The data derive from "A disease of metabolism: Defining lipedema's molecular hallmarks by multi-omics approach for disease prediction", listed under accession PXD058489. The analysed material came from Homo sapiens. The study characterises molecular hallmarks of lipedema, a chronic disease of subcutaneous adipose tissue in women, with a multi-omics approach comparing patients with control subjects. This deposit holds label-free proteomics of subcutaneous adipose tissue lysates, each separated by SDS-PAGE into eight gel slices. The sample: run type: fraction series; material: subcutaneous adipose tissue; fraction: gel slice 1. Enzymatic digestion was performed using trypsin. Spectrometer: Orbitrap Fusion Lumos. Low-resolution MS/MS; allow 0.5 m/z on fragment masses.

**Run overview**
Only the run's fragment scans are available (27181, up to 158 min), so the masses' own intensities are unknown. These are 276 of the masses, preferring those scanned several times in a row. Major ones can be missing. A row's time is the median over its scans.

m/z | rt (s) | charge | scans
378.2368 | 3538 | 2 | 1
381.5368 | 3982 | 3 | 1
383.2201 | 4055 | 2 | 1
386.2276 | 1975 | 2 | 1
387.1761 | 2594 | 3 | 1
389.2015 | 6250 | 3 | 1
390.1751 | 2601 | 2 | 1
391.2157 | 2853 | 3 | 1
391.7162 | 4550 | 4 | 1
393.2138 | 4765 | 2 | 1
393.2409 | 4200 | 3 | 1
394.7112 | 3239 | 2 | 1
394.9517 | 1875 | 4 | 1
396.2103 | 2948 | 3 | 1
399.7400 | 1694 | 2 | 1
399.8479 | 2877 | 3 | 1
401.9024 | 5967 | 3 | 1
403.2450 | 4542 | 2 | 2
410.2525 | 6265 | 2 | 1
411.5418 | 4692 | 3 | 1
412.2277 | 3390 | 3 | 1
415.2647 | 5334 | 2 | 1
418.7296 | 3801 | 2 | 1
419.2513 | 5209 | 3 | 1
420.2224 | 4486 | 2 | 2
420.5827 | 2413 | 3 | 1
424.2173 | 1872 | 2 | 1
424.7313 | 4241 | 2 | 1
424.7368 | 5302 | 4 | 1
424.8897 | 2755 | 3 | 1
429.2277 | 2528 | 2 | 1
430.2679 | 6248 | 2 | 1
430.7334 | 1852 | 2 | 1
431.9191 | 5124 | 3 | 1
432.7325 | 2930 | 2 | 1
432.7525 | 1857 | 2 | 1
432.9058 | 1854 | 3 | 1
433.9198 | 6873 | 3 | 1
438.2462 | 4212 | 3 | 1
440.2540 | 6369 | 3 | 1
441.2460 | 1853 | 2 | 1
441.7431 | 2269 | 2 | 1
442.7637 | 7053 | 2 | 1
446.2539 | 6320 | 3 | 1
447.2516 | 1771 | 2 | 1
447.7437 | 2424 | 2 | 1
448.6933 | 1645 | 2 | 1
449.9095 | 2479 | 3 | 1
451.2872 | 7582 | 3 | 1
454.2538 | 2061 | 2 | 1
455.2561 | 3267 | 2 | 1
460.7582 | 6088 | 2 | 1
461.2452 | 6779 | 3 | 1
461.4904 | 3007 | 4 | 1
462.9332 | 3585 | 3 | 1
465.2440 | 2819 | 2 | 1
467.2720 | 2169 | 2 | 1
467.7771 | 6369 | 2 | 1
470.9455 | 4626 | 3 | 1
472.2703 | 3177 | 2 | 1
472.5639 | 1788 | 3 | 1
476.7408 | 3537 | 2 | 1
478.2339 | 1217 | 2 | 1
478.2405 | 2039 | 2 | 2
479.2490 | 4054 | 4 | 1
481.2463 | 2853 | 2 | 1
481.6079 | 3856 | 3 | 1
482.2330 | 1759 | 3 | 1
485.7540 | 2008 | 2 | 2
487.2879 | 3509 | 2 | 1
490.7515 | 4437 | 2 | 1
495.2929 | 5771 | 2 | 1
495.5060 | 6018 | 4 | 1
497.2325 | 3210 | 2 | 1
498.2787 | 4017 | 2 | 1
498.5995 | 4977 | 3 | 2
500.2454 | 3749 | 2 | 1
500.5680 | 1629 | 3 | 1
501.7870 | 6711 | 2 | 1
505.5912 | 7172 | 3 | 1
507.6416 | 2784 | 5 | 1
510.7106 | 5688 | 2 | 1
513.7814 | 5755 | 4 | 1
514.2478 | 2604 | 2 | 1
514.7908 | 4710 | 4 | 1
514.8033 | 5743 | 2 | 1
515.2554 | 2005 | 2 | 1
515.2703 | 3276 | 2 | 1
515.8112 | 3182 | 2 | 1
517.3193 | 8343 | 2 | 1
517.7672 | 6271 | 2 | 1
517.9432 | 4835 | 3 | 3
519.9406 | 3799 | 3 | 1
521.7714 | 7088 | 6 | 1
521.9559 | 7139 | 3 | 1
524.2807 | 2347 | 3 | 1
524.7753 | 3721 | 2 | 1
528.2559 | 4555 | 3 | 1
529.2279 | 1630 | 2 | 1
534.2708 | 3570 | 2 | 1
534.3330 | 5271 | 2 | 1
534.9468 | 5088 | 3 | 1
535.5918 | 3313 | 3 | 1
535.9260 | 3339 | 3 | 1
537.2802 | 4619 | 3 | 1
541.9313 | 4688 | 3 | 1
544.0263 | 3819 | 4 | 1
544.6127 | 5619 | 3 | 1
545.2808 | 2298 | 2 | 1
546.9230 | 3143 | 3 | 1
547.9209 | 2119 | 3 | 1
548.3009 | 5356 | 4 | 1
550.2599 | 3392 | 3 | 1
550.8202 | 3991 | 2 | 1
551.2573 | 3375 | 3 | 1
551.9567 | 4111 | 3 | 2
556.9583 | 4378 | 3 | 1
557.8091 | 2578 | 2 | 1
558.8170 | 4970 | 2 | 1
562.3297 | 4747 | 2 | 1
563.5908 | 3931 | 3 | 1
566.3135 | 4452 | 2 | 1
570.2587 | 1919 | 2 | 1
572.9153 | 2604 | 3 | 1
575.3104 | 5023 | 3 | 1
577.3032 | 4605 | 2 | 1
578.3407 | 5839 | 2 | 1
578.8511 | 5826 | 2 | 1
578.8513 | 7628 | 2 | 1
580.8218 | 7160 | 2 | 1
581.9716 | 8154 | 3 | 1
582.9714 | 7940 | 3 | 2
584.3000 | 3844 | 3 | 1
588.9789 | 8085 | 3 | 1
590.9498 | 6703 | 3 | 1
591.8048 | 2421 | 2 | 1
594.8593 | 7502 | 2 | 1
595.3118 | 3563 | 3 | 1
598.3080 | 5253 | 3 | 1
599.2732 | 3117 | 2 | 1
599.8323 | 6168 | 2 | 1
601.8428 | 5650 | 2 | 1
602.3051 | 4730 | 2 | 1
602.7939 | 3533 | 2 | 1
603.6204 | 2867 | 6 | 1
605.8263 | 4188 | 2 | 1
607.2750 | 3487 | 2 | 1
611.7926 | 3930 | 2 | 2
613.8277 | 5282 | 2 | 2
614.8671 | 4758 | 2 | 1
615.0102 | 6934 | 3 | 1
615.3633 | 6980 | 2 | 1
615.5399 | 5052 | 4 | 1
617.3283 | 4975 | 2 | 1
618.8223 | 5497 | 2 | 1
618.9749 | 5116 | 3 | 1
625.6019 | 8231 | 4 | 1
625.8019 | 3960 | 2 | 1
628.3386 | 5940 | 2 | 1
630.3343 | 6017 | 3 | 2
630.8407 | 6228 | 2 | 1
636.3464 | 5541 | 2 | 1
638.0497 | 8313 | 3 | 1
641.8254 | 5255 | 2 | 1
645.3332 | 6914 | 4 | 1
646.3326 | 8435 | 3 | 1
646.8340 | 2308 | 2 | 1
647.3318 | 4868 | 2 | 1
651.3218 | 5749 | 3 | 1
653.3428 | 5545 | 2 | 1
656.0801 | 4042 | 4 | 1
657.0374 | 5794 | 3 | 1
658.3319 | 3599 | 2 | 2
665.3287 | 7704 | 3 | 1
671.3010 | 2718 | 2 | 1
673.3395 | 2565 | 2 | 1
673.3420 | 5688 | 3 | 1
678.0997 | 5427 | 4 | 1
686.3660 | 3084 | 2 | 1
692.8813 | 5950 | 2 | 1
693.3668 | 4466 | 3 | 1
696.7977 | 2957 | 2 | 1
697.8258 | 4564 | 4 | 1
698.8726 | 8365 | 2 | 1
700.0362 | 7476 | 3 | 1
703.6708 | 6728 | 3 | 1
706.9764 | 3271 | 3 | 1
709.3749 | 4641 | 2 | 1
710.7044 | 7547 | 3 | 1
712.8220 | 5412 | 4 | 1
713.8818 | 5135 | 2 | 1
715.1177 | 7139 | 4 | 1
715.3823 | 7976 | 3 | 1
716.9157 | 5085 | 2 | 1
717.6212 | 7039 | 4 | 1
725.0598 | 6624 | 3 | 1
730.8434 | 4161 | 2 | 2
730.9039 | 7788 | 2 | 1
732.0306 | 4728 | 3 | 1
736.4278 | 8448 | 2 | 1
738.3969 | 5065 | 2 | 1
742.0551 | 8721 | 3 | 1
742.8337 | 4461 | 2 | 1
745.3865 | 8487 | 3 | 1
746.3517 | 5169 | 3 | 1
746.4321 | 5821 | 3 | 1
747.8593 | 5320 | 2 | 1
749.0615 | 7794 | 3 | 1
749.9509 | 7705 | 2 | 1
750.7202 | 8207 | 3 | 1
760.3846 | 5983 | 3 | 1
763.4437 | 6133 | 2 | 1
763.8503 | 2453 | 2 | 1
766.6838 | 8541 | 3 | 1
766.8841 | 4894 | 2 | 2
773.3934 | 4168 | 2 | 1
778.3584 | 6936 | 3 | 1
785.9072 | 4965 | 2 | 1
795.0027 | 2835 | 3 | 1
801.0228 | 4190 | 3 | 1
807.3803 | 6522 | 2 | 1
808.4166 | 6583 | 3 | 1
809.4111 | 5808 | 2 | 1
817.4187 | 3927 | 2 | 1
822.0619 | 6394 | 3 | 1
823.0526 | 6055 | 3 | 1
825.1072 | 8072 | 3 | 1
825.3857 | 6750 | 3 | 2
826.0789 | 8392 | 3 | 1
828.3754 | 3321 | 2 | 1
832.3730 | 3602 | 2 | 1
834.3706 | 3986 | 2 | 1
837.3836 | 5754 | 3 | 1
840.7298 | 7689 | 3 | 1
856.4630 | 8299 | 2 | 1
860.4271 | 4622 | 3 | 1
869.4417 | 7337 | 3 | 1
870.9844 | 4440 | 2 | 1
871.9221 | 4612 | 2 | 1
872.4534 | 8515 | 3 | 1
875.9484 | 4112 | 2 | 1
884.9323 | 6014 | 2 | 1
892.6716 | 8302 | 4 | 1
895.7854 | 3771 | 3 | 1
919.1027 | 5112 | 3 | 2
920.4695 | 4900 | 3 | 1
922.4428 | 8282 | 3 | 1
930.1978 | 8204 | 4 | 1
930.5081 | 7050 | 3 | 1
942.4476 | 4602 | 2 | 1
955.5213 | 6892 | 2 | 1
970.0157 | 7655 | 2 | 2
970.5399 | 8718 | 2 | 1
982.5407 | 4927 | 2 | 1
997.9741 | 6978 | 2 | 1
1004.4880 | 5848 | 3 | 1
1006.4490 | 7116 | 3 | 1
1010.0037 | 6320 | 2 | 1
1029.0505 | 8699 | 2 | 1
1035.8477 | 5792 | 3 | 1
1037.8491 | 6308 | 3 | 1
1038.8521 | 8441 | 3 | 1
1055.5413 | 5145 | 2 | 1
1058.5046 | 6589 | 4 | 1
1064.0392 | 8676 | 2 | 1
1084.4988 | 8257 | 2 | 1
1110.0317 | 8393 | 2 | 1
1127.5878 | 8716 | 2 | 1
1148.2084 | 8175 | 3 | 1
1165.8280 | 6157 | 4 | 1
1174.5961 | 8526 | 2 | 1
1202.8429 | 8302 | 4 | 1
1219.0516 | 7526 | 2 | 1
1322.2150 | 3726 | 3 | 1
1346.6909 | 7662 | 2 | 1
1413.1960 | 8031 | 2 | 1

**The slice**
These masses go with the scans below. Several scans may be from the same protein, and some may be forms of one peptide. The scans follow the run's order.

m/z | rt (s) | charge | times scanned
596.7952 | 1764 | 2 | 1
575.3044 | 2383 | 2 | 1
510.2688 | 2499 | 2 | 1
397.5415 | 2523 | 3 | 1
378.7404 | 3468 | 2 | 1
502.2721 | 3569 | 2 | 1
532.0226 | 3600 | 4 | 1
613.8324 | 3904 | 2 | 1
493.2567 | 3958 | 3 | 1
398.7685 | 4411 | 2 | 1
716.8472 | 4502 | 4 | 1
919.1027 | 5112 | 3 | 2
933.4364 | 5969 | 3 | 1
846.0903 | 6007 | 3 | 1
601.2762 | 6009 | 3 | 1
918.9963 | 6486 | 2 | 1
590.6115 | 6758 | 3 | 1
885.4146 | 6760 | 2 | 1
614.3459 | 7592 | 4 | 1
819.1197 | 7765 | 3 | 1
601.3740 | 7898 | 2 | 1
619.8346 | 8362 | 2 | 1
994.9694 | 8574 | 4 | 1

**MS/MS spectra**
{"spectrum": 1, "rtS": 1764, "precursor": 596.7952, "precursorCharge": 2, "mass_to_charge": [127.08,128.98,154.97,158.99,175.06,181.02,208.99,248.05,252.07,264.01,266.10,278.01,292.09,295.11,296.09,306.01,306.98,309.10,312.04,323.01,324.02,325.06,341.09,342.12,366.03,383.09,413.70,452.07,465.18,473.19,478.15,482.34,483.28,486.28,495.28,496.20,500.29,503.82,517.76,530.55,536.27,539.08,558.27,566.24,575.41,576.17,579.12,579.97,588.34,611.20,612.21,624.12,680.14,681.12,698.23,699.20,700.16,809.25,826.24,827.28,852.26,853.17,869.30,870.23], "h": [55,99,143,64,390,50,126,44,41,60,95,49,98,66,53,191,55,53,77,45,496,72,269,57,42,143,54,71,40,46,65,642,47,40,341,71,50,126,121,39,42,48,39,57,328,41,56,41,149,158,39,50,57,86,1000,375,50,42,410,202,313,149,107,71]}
Assignment: DAHK[Carbamyl]SEVAHR, good, 90%
Peaks accounted for: [(698.23, "y6"), (482.34, "y4"), (324.02, "b3"), (175.06, "y1"), (699.20, "y6 iso1"), (495.28, "b4"), (306.01, "b3-H2O"), (611.20, "y5"), (383.09, "y3"), (503.82, "y8++"), (869.30, "y7"), (312.04, "y2"), (870.23, "y7 iso1"), (496.20, "b4 iso1"), (295.11, "y2-NH3"), (478.15, "b4-NH3"), (158.99, "a2"), (483.28, "y4 iso1"), (366.03, "y3-NH3"), (465.18, "y4-NH3"), (612.21, "y5 iso1")]

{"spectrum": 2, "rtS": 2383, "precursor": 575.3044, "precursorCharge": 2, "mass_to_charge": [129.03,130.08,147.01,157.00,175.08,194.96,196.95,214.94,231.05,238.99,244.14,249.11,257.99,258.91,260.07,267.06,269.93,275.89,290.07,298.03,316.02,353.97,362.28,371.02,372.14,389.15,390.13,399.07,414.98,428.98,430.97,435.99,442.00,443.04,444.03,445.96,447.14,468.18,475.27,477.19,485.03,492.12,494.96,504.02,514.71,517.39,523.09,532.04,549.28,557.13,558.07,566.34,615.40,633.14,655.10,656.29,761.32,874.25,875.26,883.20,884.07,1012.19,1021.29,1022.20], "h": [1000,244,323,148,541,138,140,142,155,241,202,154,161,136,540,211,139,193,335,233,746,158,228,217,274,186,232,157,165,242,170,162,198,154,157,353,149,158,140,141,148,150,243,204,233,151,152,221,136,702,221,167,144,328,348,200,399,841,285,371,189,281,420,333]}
Assignment: KFLQENASGR, firm, 99%
Peaks accounted for: [(874.25, "y8"), (175.08, "y1"), (1021.29, "y9"), (761.32, "y7"), (1022.20, "y9 iso1"), (633.14, "y6"), (875.26, "y8 iso1"), (372.14, "b3-NH3 or y4-H2O"), (390.13, "y4"), (371.02, "b3-H2O"), (504.02, "y5"), (275.89, "b2"), (389.15, "b3"), (566.34, "precursor-H2O++"), (257.99, "b2-H2O"), (517.39, "b4"), (157.00, "y1-H2O"), (214.94, "y2-NH3")]

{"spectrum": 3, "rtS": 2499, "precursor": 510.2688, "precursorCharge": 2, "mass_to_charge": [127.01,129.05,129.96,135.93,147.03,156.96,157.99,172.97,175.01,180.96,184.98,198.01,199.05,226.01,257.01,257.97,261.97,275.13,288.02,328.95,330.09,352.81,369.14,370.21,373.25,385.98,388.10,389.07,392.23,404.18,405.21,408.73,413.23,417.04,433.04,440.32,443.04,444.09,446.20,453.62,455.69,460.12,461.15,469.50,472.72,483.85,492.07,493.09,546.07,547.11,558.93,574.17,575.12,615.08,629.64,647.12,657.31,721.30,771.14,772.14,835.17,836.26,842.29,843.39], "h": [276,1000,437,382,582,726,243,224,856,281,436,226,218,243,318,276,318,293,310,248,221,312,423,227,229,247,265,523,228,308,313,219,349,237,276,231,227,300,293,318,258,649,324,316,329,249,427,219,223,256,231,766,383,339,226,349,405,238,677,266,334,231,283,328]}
Assignment: LANM[Oxidation]NATIR, firm, 99%
Peaks accounted for: [(175.01, "y1"), (574.17, "y5"), (156.96, "a2"), (460.12, "y4"), (389.07, "y3"), (184.98, "b2"), (575.12, "y5 iso1"), (835.17, "y7"), (453.62, "y8++"), (288.02, "y2"), (446.20, "b4"), (721.30, "y6"), (836.26, "y7 iso1")]

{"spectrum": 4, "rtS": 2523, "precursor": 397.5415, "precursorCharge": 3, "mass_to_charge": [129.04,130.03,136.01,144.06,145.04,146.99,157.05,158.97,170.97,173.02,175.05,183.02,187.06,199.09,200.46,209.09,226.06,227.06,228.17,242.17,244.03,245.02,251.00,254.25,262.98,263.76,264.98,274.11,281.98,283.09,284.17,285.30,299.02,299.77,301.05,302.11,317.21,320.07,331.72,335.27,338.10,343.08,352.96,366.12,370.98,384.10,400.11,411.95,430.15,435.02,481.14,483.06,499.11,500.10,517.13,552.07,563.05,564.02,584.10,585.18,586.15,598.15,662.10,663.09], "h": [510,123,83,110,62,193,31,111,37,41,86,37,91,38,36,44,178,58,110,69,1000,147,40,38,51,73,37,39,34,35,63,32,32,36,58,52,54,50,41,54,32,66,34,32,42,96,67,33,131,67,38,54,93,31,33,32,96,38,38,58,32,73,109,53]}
Assignment: VKGDM[Oxidation]DVSVPK, good, 90% / QDLEAM[Oxidation]RRR, speculative, 5%
Another sequence also explains some of the peaks.
Peaks accounted for (top candidate): [(244.03, "y2"), (129.04, "y1-H2O"), (146.99, "y1"), (226.06, "y2-H2O"), (430.15, "y4"), (228.17, "b2"), (662.10, "b6"), (400.11, "b4"), (343.08, "y3"), (663.09, "b6 iso1")]

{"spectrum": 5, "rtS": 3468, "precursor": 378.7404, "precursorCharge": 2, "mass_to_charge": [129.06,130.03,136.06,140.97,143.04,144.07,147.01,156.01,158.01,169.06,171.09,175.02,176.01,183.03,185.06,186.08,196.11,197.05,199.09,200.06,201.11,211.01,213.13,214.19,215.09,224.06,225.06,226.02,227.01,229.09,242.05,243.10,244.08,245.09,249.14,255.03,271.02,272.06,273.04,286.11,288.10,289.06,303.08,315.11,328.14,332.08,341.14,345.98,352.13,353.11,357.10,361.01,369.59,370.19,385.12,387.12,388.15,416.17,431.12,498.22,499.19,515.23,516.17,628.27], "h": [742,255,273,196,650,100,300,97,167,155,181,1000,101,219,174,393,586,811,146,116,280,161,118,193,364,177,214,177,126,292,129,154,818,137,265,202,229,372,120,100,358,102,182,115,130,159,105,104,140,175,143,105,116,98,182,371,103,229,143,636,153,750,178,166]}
Assignment: RLATAPK, tentative, 45% / KKANAPK, speculative, 10%
Another sequence also explains some of the peaks.
Peaks accounted for (top candidate): [(244.08, "y2"), (129.06, "a1"), (147.01, "y1"), (416.17, "y4"), (242.05, "a2"), (369.59, "precursor-H2O++"), (315.11, "y3"), (341.14, "b3")]

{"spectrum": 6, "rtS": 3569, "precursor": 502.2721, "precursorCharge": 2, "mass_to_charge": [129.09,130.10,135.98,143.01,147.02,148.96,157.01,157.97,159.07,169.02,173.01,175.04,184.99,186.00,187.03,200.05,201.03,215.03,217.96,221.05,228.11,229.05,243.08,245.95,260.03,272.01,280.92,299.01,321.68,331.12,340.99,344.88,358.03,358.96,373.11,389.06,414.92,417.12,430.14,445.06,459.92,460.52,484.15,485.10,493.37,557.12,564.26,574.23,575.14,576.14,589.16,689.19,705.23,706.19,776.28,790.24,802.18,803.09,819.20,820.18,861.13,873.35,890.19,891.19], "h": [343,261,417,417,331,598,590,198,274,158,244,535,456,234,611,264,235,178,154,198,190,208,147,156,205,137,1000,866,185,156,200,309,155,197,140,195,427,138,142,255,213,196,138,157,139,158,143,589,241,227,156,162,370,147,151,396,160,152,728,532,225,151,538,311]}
Compared with scan 3, this peptide measures about 15.99 Da lighter. Recurring here: that scan's b2, y1, y3 and y5. Shifted by that mass: that scan's b4 to 430.14, y6 to 705.23, y7 to 819.20.
Assignment: LANMNATIR, firm, 99%
Peaks accounted for: [(299.01, "b3"), (819.20, "y7"), (157.01, "a2 or y1-H2O"), (574.23, "y5"), (890.19, "y8"), (175.04, "y1"), (184.99, "b2"), (705.23, "y6"), (891.19, "y8 iso1"), (575.14, "y5 iso1"), (389.06, "y3"), (873.35, "y8-NH3"), (706.19, "y6 iso1"), (430.14, "b4"), (493.37, "precursor-H2O++")]

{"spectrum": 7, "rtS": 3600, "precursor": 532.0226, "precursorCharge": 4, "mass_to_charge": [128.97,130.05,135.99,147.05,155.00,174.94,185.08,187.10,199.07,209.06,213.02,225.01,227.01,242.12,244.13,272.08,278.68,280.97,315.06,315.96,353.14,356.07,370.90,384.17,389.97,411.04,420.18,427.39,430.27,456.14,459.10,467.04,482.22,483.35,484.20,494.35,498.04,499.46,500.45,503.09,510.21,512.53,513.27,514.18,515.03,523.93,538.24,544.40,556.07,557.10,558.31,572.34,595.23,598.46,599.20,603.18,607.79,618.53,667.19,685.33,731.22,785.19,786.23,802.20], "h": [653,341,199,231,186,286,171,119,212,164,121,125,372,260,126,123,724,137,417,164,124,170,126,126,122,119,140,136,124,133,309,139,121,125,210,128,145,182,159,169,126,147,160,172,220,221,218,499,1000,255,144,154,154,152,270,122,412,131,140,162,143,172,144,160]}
Assignment: KLELDGEKETAPEEPGSPAK, firm, 99%
Peaks accounted for: [(556.07, "y6"), (278.68, "y6++"), (128.97, "y1-H2O"), (315.06, "y3"), (607.79, "b11++"), (459.10, "y5"), (599.20, "b5"), (242.12, "b2"), (557.10, "y6 iso1"), (147.05, "y1"), (484.20, "b4"), (785.19, "b7 or b14++"), (685.33, "y7"), (572.34, "b10++"), (667.19, "y7-H2O"), (225.01, "b2-NH3"), (353.14, "b3-H2O")]

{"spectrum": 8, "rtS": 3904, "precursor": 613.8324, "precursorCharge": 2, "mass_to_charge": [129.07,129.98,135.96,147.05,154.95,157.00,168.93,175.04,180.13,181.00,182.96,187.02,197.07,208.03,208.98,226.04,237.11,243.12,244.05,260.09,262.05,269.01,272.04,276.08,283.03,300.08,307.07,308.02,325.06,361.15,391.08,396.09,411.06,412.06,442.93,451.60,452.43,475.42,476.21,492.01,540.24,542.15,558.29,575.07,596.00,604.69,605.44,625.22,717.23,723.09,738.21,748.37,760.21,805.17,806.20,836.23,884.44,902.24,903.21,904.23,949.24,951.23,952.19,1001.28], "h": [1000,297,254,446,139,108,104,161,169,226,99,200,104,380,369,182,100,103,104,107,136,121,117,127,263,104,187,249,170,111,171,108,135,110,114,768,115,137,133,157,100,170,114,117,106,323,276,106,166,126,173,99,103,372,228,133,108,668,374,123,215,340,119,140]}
Assignment: QPVPGQQMTLK, firm, 99%
Peaks accounted for: [(129.07, "y1-H2O"), (451.60, "y8++"), (902.24, "y8"), (147.05, "y1"), (208.03, "b2-H2O"), (903.21, "y8 iso1"), (805.17, "y7"), (604.69, "precursor-H2O++"), (308.02, "b3-NH3"), (806.20, "y7 iso1"), (307.07, "b3-H2O"), (226.04, "b2"), (325.06, "b3"), (717.23, "b7-H2O"), (361.15, "y3"), (260.09, "y2"), (748.37, "y6")]

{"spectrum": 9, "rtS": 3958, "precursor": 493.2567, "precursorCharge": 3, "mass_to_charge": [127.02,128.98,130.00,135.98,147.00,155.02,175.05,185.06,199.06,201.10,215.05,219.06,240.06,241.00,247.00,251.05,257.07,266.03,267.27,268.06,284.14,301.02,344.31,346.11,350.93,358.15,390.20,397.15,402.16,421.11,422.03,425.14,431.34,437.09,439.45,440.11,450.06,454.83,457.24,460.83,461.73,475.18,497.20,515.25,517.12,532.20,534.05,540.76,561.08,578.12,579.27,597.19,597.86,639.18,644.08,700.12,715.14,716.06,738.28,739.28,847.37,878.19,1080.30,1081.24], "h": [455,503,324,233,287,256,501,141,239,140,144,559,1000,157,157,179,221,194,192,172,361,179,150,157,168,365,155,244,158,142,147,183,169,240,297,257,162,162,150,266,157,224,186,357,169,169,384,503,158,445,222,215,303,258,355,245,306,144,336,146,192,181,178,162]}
Assignment: DQLRSTNEHLHK, firm, 99%
Peaks accounted for: [(128.98, "y1-H2O"), (534.05, "y4"), (284.14, "y2"), (597.86, "b10++"), (147.00, "y1"), (440.11, "y7++"), (397.15, "y3"), (199.06, "y3++"), (257.07, "b4++"), (266.03, "y2-H2O"), (878.19, "y7"), (517.12, "y4-NH3"), (532.20, "b9-H2O++"), (561.08, "y9++")]

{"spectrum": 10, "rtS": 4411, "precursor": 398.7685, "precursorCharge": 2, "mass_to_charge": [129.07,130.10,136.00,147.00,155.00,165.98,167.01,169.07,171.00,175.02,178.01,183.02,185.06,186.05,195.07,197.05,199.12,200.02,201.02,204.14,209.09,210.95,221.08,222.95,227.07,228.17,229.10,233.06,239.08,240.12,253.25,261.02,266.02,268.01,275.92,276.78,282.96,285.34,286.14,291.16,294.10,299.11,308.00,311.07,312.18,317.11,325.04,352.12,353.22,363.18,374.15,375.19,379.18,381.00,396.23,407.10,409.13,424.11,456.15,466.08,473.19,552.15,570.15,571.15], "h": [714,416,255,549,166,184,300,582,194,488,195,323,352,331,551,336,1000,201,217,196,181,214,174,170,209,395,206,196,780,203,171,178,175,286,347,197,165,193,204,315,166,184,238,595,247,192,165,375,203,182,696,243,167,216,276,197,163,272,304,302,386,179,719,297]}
Assignment: ILPVGGIK, fair, 75%
Peaks accounted for: [(199.12, "a2"), (570.15, "y6"), (129.07, "y1-H2O"), (374.15, "y4"), (147.00, "y1"), (473.19, "y5"), (571.15, "y6 iso1"), (375.19, "y4 iso1"), (227.07, "b2"), (317.11, "y3"), (299.11, "y3-H2O"), (209.09, "b2-H2O")]

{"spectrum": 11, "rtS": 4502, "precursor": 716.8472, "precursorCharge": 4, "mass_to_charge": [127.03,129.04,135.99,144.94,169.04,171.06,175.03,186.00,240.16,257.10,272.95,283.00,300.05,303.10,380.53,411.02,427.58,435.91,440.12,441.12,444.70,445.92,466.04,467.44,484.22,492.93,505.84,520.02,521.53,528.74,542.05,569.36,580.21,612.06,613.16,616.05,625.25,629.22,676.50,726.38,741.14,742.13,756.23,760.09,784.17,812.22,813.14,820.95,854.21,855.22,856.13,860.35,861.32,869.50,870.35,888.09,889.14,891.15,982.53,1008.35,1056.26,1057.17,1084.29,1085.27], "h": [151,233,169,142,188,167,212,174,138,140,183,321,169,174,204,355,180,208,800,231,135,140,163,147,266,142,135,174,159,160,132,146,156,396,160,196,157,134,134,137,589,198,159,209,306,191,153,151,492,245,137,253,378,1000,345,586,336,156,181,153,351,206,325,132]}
Assignment: no reliable match

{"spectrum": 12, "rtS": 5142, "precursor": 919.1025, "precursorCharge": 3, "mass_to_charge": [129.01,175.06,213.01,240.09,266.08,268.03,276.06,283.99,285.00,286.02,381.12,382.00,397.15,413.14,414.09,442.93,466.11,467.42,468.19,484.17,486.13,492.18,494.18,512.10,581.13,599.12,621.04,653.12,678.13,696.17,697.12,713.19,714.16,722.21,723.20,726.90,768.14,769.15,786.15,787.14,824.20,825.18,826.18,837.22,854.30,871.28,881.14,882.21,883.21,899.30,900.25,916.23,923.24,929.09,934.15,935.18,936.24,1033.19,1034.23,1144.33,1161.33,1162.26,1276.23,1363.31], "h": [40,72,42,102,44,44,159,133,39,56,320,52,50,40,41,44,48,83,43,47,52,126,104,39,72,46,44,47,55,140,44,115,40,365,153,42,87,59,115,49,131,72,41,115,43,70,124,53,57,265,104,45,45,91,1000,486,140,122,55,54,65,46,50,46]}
Assignment: EGVQKEDIPPADLSDQVPDTESETR, firm, 99%
Peaks accounted for: [(934.15, "y8"), (935.18, "y8 iso1"), (722.21, "y6"), (899.30, "b8"), (276.06, "y2"), (723.20, "y6 iso1"), (824.20, "y22+++"), (492.18, "y4"), (786.15, "b7"), (837.22, "y7"), (900.25, "b8 iso1"), (929.09, "y17++"), (768.14, "b7-H2O"), (581.13, "y10++"), (175.06, "y1"), (1161.33, "y10"), (286.02, "b3"), (1144.33, "y10-NH3"), (787.14, "b7 iso1"), (653.12, "b6-H2O"), (1162.26, "y10 iso1"), (916.23, "y8-H2O"), (621.04, "y5"), (268.03, "b3-H2O"), (414.09, "b4")]

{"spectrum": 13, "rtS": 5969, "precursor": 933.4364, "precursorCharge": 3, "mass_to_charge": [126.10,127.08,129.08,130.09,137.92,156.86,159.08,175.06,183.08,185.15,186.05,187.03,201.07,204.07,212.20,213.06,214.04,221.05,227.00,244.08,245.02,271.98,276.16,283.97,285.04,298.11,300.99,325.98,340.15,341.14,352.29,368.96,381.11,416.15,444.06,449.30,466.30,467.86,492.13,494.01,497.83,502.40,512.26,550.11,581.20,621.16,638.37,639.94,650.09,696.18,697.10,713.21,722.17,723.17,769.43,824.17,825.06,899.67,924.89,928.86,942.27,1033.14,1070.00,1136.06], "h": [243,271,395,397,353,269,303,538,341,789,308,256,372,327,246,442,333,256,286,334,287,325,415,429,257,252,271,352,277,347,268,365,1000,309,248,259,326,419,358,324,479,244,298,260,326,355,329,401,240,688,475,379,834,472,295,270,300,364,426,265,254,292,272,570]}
Compared with scan 12, the neutral mass is about 43.00 Da heavier. Shared peaks include scan 12's y1, y2, y4, y5, y6, y10++ and y17++. Shifted by that mass: that scan's b8 to 942.27.
Assignment: EGVQK[Carbamyl]EDIPPADLSDQVPDTESETR, fair, 75%
Peaks accounted for: [(722.17, "y6"), (175.06, "y1"), (723.17, "y6 iso1"), (276.16, "y2"), (492.13, "y4"), (621.16, "y5"), (581.20, "y10++"), (928.86, "y17++"), (942.27, "b8")]

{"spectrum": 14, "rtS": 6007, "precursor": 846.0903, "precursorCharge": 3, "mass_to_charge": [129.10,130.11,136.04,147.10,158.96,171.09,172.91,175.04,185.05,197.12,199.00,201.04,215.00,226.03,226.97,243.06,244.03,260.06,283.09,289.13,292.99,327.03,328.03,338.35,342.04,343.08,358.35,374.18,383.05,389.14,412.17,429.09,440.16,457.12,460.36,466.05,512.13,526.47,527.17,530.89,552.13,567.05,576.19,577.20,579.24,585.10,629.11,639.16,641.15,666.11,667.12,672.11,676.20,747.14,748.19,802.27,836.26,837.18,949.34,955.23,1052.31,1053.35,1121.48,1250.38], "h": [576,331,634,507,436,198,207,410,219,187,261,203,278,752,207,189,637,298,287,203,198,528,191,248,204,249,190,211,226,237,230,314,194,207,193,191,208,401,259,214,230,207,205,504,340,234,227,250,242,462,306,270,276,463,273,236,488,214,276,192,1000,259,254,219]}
Assignment: ASPQTPGKENIYEGDLGLGGYELK, good, 90%
Peaks accounted for: [(136.04, "Imm-Y"), (147.10, "y1"), (836.26, "y8"), (666.11, "y6"), (158.96, "b2"), (260.06, "y2"), (949.34, "y9 or y17++"), (1121.48, "y11"), (639.16, "b7"), (389.14, "y3"), (552.13, "y4"), (1250.38, "y12"), (837.18, "y8 iso1"), (457.12, "a5"), (243.06, "y2-NH3 or b5++")]

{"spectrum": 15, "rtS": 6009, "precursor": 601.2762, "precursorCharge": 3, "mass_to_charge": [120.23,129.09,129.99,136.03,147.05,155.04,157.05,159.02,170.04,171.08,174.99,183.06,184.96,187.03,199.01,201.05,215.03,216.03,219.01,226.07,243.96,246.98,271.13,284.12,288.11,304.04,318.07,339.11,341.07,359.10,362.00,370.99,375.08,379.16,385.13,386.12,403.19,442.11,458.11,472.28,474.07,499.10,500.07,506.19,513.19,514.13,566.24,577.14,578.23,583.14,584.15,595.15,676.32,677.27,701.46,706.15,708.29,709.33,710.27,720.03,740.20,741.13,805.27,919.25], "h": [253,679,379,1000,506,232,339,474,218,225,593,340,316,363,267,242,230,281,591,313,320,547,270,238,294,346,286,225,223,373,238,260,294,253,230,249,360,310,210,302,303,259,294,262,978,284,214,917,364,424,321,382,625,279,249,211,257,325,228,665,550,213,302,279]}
Assignment: M[Oxidation]VGVSDDVNEYAM[Oxidation]ALR, firm, 99%
Peaks accounted for: [(136.03, "Imm-Y"), (577.14, "y5"), (174.99, "y1"), (219.01, "a2"), (740.20, "y6"), (246.98, "b2"), (595.15, "precursor-H2O+++"), (359.10, "y3"), (578.23, "y5 iso1"), (403.19, "b4"), (304.04, "b3"), (805.27, "b15-H2O++"), (288.11, "y2"), (375.08, "a4"), (506.19, "y4"), (385.13, "b4-H2O"), (341.07, "y3-H2O"), (741.13, "y6 iso1"), (458.11, "b9-H2O++")]

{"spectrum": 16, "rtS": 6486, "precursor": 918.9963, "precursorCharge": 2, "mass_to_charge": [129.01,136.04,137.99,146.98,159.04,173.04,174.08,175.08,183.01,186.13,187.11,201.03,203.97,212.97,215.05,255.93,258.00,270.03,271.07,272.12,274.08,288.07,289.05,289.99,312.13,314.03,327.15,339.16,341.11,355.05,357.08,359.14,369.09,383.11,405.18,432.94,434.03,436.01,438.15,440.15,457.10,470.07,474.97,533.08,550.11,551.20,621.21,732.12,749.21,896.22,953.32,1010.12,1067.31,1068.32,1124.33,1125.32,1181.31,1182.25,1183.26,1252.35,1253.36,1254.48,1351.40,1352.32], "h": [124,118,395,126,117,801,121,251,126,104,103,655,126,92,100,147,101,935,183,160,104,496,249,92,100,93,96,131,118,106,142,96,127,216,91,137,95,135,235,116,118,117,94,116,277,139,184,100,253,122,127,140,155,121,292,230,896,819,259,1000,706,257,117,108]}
Assignment: EAGVVAQARSVLAWHSR, firm, 99%
Peaks accounted for: [(1252.35, "b13"), (1181.31, "b12"), (1182.25, "b12 iso1"), (173.04, "a2"), (1253.36, "b13 iso1"), (201.03, "b2"), (175.08, "y1"), (438.15, "b5-H2O"), (357.08, "b4"), (183.01, "b2-H2O"), (159.04, "Imm-W"), (258.00, "b3")]

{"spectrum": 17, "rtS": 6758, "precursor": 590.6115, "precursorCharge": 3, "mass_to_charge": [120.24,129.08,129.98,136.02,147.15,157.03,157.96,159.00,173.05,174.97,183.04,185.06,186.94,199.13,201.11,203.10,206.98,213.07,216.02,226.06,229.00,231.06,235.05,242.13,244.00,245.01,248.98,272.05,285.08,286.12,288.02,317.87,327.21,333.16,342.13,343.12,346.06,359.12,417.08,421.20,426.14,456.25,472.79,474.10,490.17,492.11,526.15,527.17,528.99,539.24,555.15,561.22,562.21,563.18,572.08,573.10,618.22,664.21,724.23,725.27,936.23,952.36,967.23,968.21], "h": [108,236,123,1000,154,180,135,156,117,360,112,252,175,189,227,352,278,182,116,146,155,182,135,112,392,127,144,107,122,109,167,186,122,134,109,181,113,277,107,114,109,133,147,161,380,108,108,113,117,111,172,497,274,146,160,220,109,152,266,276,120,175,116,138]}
Assignment: MVGVSDDVNEYAMALR, firm, 99%
Peaks accounted for: [(136.02, "Imm-Y"), (561.22, "y5"), (490.17, "y4"), (174.97, "y1"), (203.10, "a2"), (359.12, "y3"), (724.23, "y6"), (231.06, "b2"), (157.03, "y1-H2O"), (288.02, "b3 or y2"), (474.10, "b5"), (342.13, "y3-NH3")]

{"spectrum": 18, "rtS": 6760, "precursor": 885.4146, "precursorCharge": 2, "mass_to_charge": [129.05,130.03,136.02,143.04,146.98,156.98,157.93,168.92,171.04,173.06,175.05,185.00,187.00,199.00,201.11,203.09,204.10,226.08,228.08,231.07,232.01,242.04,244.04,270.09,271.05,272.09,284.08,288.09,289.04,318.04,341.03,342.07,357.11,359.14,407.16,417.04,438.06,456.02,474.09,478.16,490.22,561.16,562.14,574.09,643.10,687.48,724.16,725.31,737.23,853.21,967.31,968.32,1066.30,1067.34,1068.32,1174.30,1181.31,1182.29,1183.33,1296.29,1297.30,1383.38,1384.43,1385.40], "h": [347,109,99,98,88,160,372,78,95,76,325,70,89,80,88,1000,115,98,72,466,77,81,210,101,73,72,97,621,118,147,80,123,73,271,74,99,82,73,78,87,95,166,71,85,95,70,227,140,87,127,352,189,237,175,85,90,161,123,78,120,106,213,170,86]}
Same neutral mass as scan 17, in a different charge state and at about the same time. Recurring here: that scan's b2, b5, y1, y3, y4, y5 and y6.
Assignment: MVGVSDDVNEYAMALR, firm, 99%
Peaks accounted for: [(203.09, "a2"), (288.09, "y2 or b3"), (231.07, "b2"), (157.93, "y1-NH3"), (967.31, "y8"), (175.05, "y1"), (359.14, "y3"), (1066.30, "y9"), (724.16, "y6"), (1383.38, "y12"), (968.32, "y8 iso1"), (1067.34, "y9 iso1"), (1384.43, "y12 iso1"), (561.16, "y5"), (1181.31, "y10"), (156.98, "y1-H2O"), (725.31, "y6 iso1"), (853.21, "y7"), (342.07, "y3-NH3"), (1182.29, "y10 iso1"), (1296.29, "y11"), (1297.30, "y11 iso1"), (270.09, "y2-H2O or b3-H2O"), (136.02, "Imm-Y"), (490.22, "y4"), (341.03, "y3-H2O"), (474.09, "b5"), (456.02, "b5-H2O"), (562.14, "y5 iso1")]

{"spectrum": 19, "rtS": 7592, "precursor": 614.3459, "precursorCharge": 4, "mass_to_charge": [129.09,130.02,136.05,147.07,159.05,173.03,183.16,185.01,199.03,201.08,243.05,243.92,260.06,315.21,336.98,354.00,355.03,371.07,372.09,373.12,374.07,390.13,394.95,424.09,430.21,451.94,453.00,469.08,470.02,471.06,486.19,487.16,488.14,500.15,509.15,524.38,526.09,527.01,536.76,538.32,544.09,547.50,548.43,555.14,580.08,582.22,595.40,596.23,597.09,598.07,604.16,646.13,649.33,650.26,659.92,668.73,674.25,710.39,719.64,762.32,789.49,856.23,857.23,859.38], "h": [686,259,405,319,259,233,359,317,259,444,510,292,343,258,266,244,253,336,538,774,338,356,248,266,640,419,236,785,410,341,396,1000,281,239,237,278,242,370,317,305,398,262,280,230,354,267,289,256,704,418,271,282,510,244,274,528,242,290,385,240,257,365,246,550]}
Assignment: EKDNGIRPPSLETASPLYLLLK, firm, 99%
Peaks accounted for: [(487.16, "b4"), (469.08, "b4-H2O"), (373.12, "y3"), (859.38, "y7"), (668.73, "b12++"), (649.33, "y5"), (136.05, "Imm-Y"), (544.09, "b5"), (486.19, "y4"), (719.64, "b13++"), (260.06, "y2"), (147.07, "y1"), (710.39, "b13-H2O++"), (595.40, "b11-H2O++"), (488.14, "b4 iso1"), (659.92, "b12-H2O++"), (604.16, "b11++"), (789.49, "b15-H2O++"), (355.03, "b3-H2O"), (650.26, "y5 iso1"), (526.09, "b5-H2O"), (762.32, "y6"), (509.15, "y9++")]

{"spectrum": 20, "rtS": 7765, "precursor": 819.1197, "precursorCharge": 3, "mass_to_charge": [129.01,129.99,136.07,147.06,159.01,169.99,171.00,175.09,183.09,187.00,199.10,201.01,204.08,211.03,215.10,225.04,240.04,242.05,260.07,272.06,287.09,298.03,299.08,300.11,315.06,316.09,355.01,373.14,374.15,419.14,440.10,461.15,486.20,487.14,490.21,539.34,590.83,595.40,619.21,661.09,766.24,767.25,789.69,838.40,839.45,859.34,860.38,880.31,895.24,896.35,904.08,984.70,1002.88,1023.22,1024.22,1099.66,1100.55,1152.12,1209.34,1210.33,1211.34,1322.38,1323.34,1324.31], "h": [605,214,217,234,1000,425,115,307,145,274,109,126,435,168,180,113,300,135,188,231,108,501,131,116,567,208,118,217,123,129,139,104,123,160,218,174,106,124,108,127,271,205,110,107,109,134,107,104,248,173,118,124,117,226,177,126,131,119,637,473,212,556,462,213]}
Assignment: EKDN[Deamidated]GIRPPSLETASPLYLLLK, tentative, 40%
Peaks accounted for: [(129.01, "y1-H2O"), (240.04, "b2-H2O"), (187.00, "b3++ or y3++"), (147.06, "y1"), (373.14, "b3 or y3"), (136.07, "Imm-Y"), (260.07, "y2"), (242.05, "y2-H2O"), (859.34, "y7"), (1100.55, "y10-H2O"), (1099.66, "y20++"), (984.70, "y18++"), (486.20, "y4"), (904.08, "b17++"), (838.40, "b16-H2O++")]

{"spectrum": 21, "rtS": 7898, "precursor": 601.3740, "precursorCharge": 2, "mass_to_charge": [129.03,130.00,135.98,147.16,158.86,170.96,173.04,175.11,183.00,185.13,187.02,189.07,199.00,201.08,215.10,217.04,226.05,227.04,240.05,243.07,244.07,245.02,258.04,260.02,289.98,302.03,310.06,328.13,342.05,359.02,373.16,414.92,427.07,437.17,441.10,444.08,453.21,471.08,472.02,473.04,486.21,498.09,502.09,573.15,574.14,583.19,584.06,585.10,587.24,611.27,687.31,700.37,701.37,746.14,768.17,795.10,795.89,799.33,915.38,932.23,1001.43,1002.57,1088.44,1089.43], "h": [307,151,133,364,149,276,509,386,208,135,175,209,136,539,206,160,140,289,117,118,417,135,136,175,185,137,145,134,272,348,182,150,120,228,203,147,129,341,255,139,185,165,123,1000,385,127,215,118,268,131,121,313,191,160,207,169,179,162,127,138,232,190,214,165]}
Assignment: LSSDVLTLLIK, firm, 99%
Peaks accounted for: [(201.08, "b2"), (173.04, "a2"), (147.16, "y1"), (700.37, "y6"), (129.03, "y1-H2O"), (587.24, "y5"), (1001.43, "y9"), (1088.44, "y10"), (183.00, "b2-H2O"), (486.21, "y4"), (373.16, "y3"), (260.02, "y2 or a3"), (1089.43, "y10 iso1"), (799.33, "y7"), (502.09, "b5"), (243.07, "y2-NH3")]

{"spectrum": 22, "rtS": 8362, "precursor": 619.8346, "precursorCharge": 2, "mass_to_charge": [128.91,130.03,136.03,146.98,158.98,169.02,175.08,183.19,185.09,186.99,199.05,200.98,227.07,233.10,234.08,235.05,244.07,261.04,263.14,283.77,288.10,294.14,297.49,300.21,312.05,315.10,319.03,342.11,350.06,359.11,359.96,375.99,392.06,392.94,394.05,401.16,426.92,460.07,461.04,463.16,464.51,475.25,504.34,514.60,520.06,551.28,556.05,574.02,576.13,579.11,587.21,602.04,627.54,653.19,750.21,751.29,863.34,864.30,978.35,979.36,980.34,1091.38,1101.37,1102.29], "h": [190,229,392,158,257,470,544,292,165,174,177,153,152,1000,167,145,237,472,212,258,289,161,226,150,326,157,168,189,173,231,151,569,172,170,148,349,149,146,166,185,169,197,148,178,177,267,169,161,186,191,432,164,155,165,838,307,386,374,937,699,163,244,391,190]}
Assignment: M[Oxidation]LDIYWLLR, firm, 99%
Peaks accounted for: [(233.10, "a2"), (978.35, "y7"), (750.21, "y5"), (979.36, "y7 iso1"), (375.99, "b3"), (175.08, "y1"), (261.04, "b2"), (587.21, "y4"), (136.03, "Imm-Y"), (863.34, "y6"), (401.16, "y3"), (751.29, "y5 iso1"), (288.10, "y2"), (158.98, "Imm-W"), (1091.38, "y8"), (294.14, "y4++")]

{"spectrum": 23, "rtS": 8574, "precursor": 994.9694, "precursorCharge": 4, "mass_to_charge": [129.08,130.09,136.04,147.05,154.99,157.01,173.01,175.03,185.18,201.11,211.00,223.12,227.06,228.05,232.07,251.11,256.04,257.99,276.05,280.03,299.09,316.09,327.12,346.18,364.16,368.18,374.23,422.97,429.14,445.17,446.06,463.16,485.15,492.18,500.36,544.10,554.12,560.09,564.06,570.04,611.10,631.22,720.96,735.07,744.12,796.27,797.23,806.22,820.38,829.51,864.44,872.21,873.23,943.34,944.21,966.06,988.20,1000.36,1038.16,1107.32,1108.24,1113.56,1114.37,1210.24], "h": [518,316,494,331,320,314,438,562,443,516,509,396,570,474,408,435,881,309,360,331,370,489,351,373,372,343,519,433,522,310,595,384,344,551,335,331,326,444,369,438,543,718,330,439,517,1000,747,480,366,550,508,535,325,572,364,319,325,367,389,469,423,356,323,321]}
Assignment: YRGDQDATMSILDISM[Oxidation]MTGFAPDTDDLKQLANGVDR, speculative, 35% / YRGDQDATMSILDISMM[Oxidation]TGFAPDTDDLKQLANGVDR, speculative, 35% / YRGDQDATM[Oxidation]SILDISMMTGFAPDTDDLKQLANGVDR, speculative, 20%
Positional isomers that this scan does not fully resolve.
Peaks accounted for (top candidate): [(631.22, "y6"), (446.06, "y4"), (175.03, "y1"), (492.18, "b4"), (872.21, "y8"), (744.12, "y7"), (136.04, "Imm-Y"), (806.22, "b7"), (560.09, "y5"), (735.07, "b6"), (1038.16, "b9"), (1000.36, "y9"), (1113.56, "y10"), (368.18, "b6++"), (873.23, "y8 iso1"), (157.01, "y1-H2O")]

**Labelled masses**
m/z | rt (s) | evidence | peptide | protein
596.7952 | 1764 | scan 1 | DAHK[Carbamyl]SEVAHR | ALB
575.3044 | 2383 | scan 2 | KFLQENASGR | RNF123
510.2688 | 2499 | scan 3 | LANM[Oxidation]NATIR | SLC40A1
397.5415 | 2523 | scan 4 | VKGDM[Oxidation]DVSVPK | AHNAK
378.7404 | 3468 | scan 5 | RLATAPK (only a guess) | -
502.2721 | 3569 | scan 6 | LANMNATIR | SLC40A1
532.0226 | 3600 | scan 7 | KLELDGEKETAPEEPGSPAK | ADD2
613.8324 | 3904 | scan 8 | QPVPGQQMTLK | C3
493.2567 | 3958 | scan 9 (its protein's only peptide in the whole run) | DQLRSTNEHLHK | DST (rests on one peptide)
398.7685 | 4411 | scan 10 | ILPVGGIK (uncertain) | LONP1, if the peptide is right
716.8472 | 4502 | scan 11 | unknown | -
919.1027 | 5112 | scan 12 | EGVQKEDIPPADLSDQVPDTESETR | C3
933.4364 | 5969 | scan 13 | EGVQK[Carbamyl]EDIPPADLSDQVPDTESETR (uncertain) | C3, if the peptide is right
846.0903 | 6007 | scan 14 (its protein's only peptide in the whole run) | ASPQTPGKENIYEGDLGLGGYELK | SLC9A9 (rests on one peptide)
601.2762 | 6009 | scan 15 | M[Oxidation]VGVSDDVNEYAM[Oxidation]ALR | RNF123
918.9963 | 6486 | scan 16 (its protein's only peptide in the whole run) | EAGVVAQARSVLAWHSR | NUDT12 (rests on one peptide)
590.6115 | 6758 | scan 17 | MVGVSDDVNEYAMALR | RNF123
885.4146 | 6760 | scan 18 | MVGVSDDVNEYAMALR | RNF123
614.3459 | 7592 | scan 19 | EKDNGIRPPSLETASPLYLLLK | EPB42
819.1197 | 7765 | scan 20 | EKDN[Deamidated]GIRPPSLETASPLYLLLK (only a guess) | EPB42, if the peptide is right
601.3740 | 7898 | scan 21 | LSSDVLTLLIK | LONP1
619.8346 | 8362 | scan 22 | M[Oxidation]LDIYWLLR | RNF123
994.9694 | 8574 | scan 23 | YRGDQDATMSILDISM[Oxidation]MTGFAPDTDDLKQLANGVDR (site uncertain) | C3

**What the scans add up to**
- Scans 2, 15, 17, 18 and 22: 3 peptides of E3 ubiquitin-protein ligase RNF123 (RNF123, Q5XPI4). These scans cover residues 533-542, 769-784 and 835-843 of its 1314 residues.
- Scans 8, 12 and 23: 3 peptides of Complement C3 (C3, P01024). These scans cover residues 574-584, 955-979 and 1392-1427 of its 1663 residues. Scan 13 may belong here too.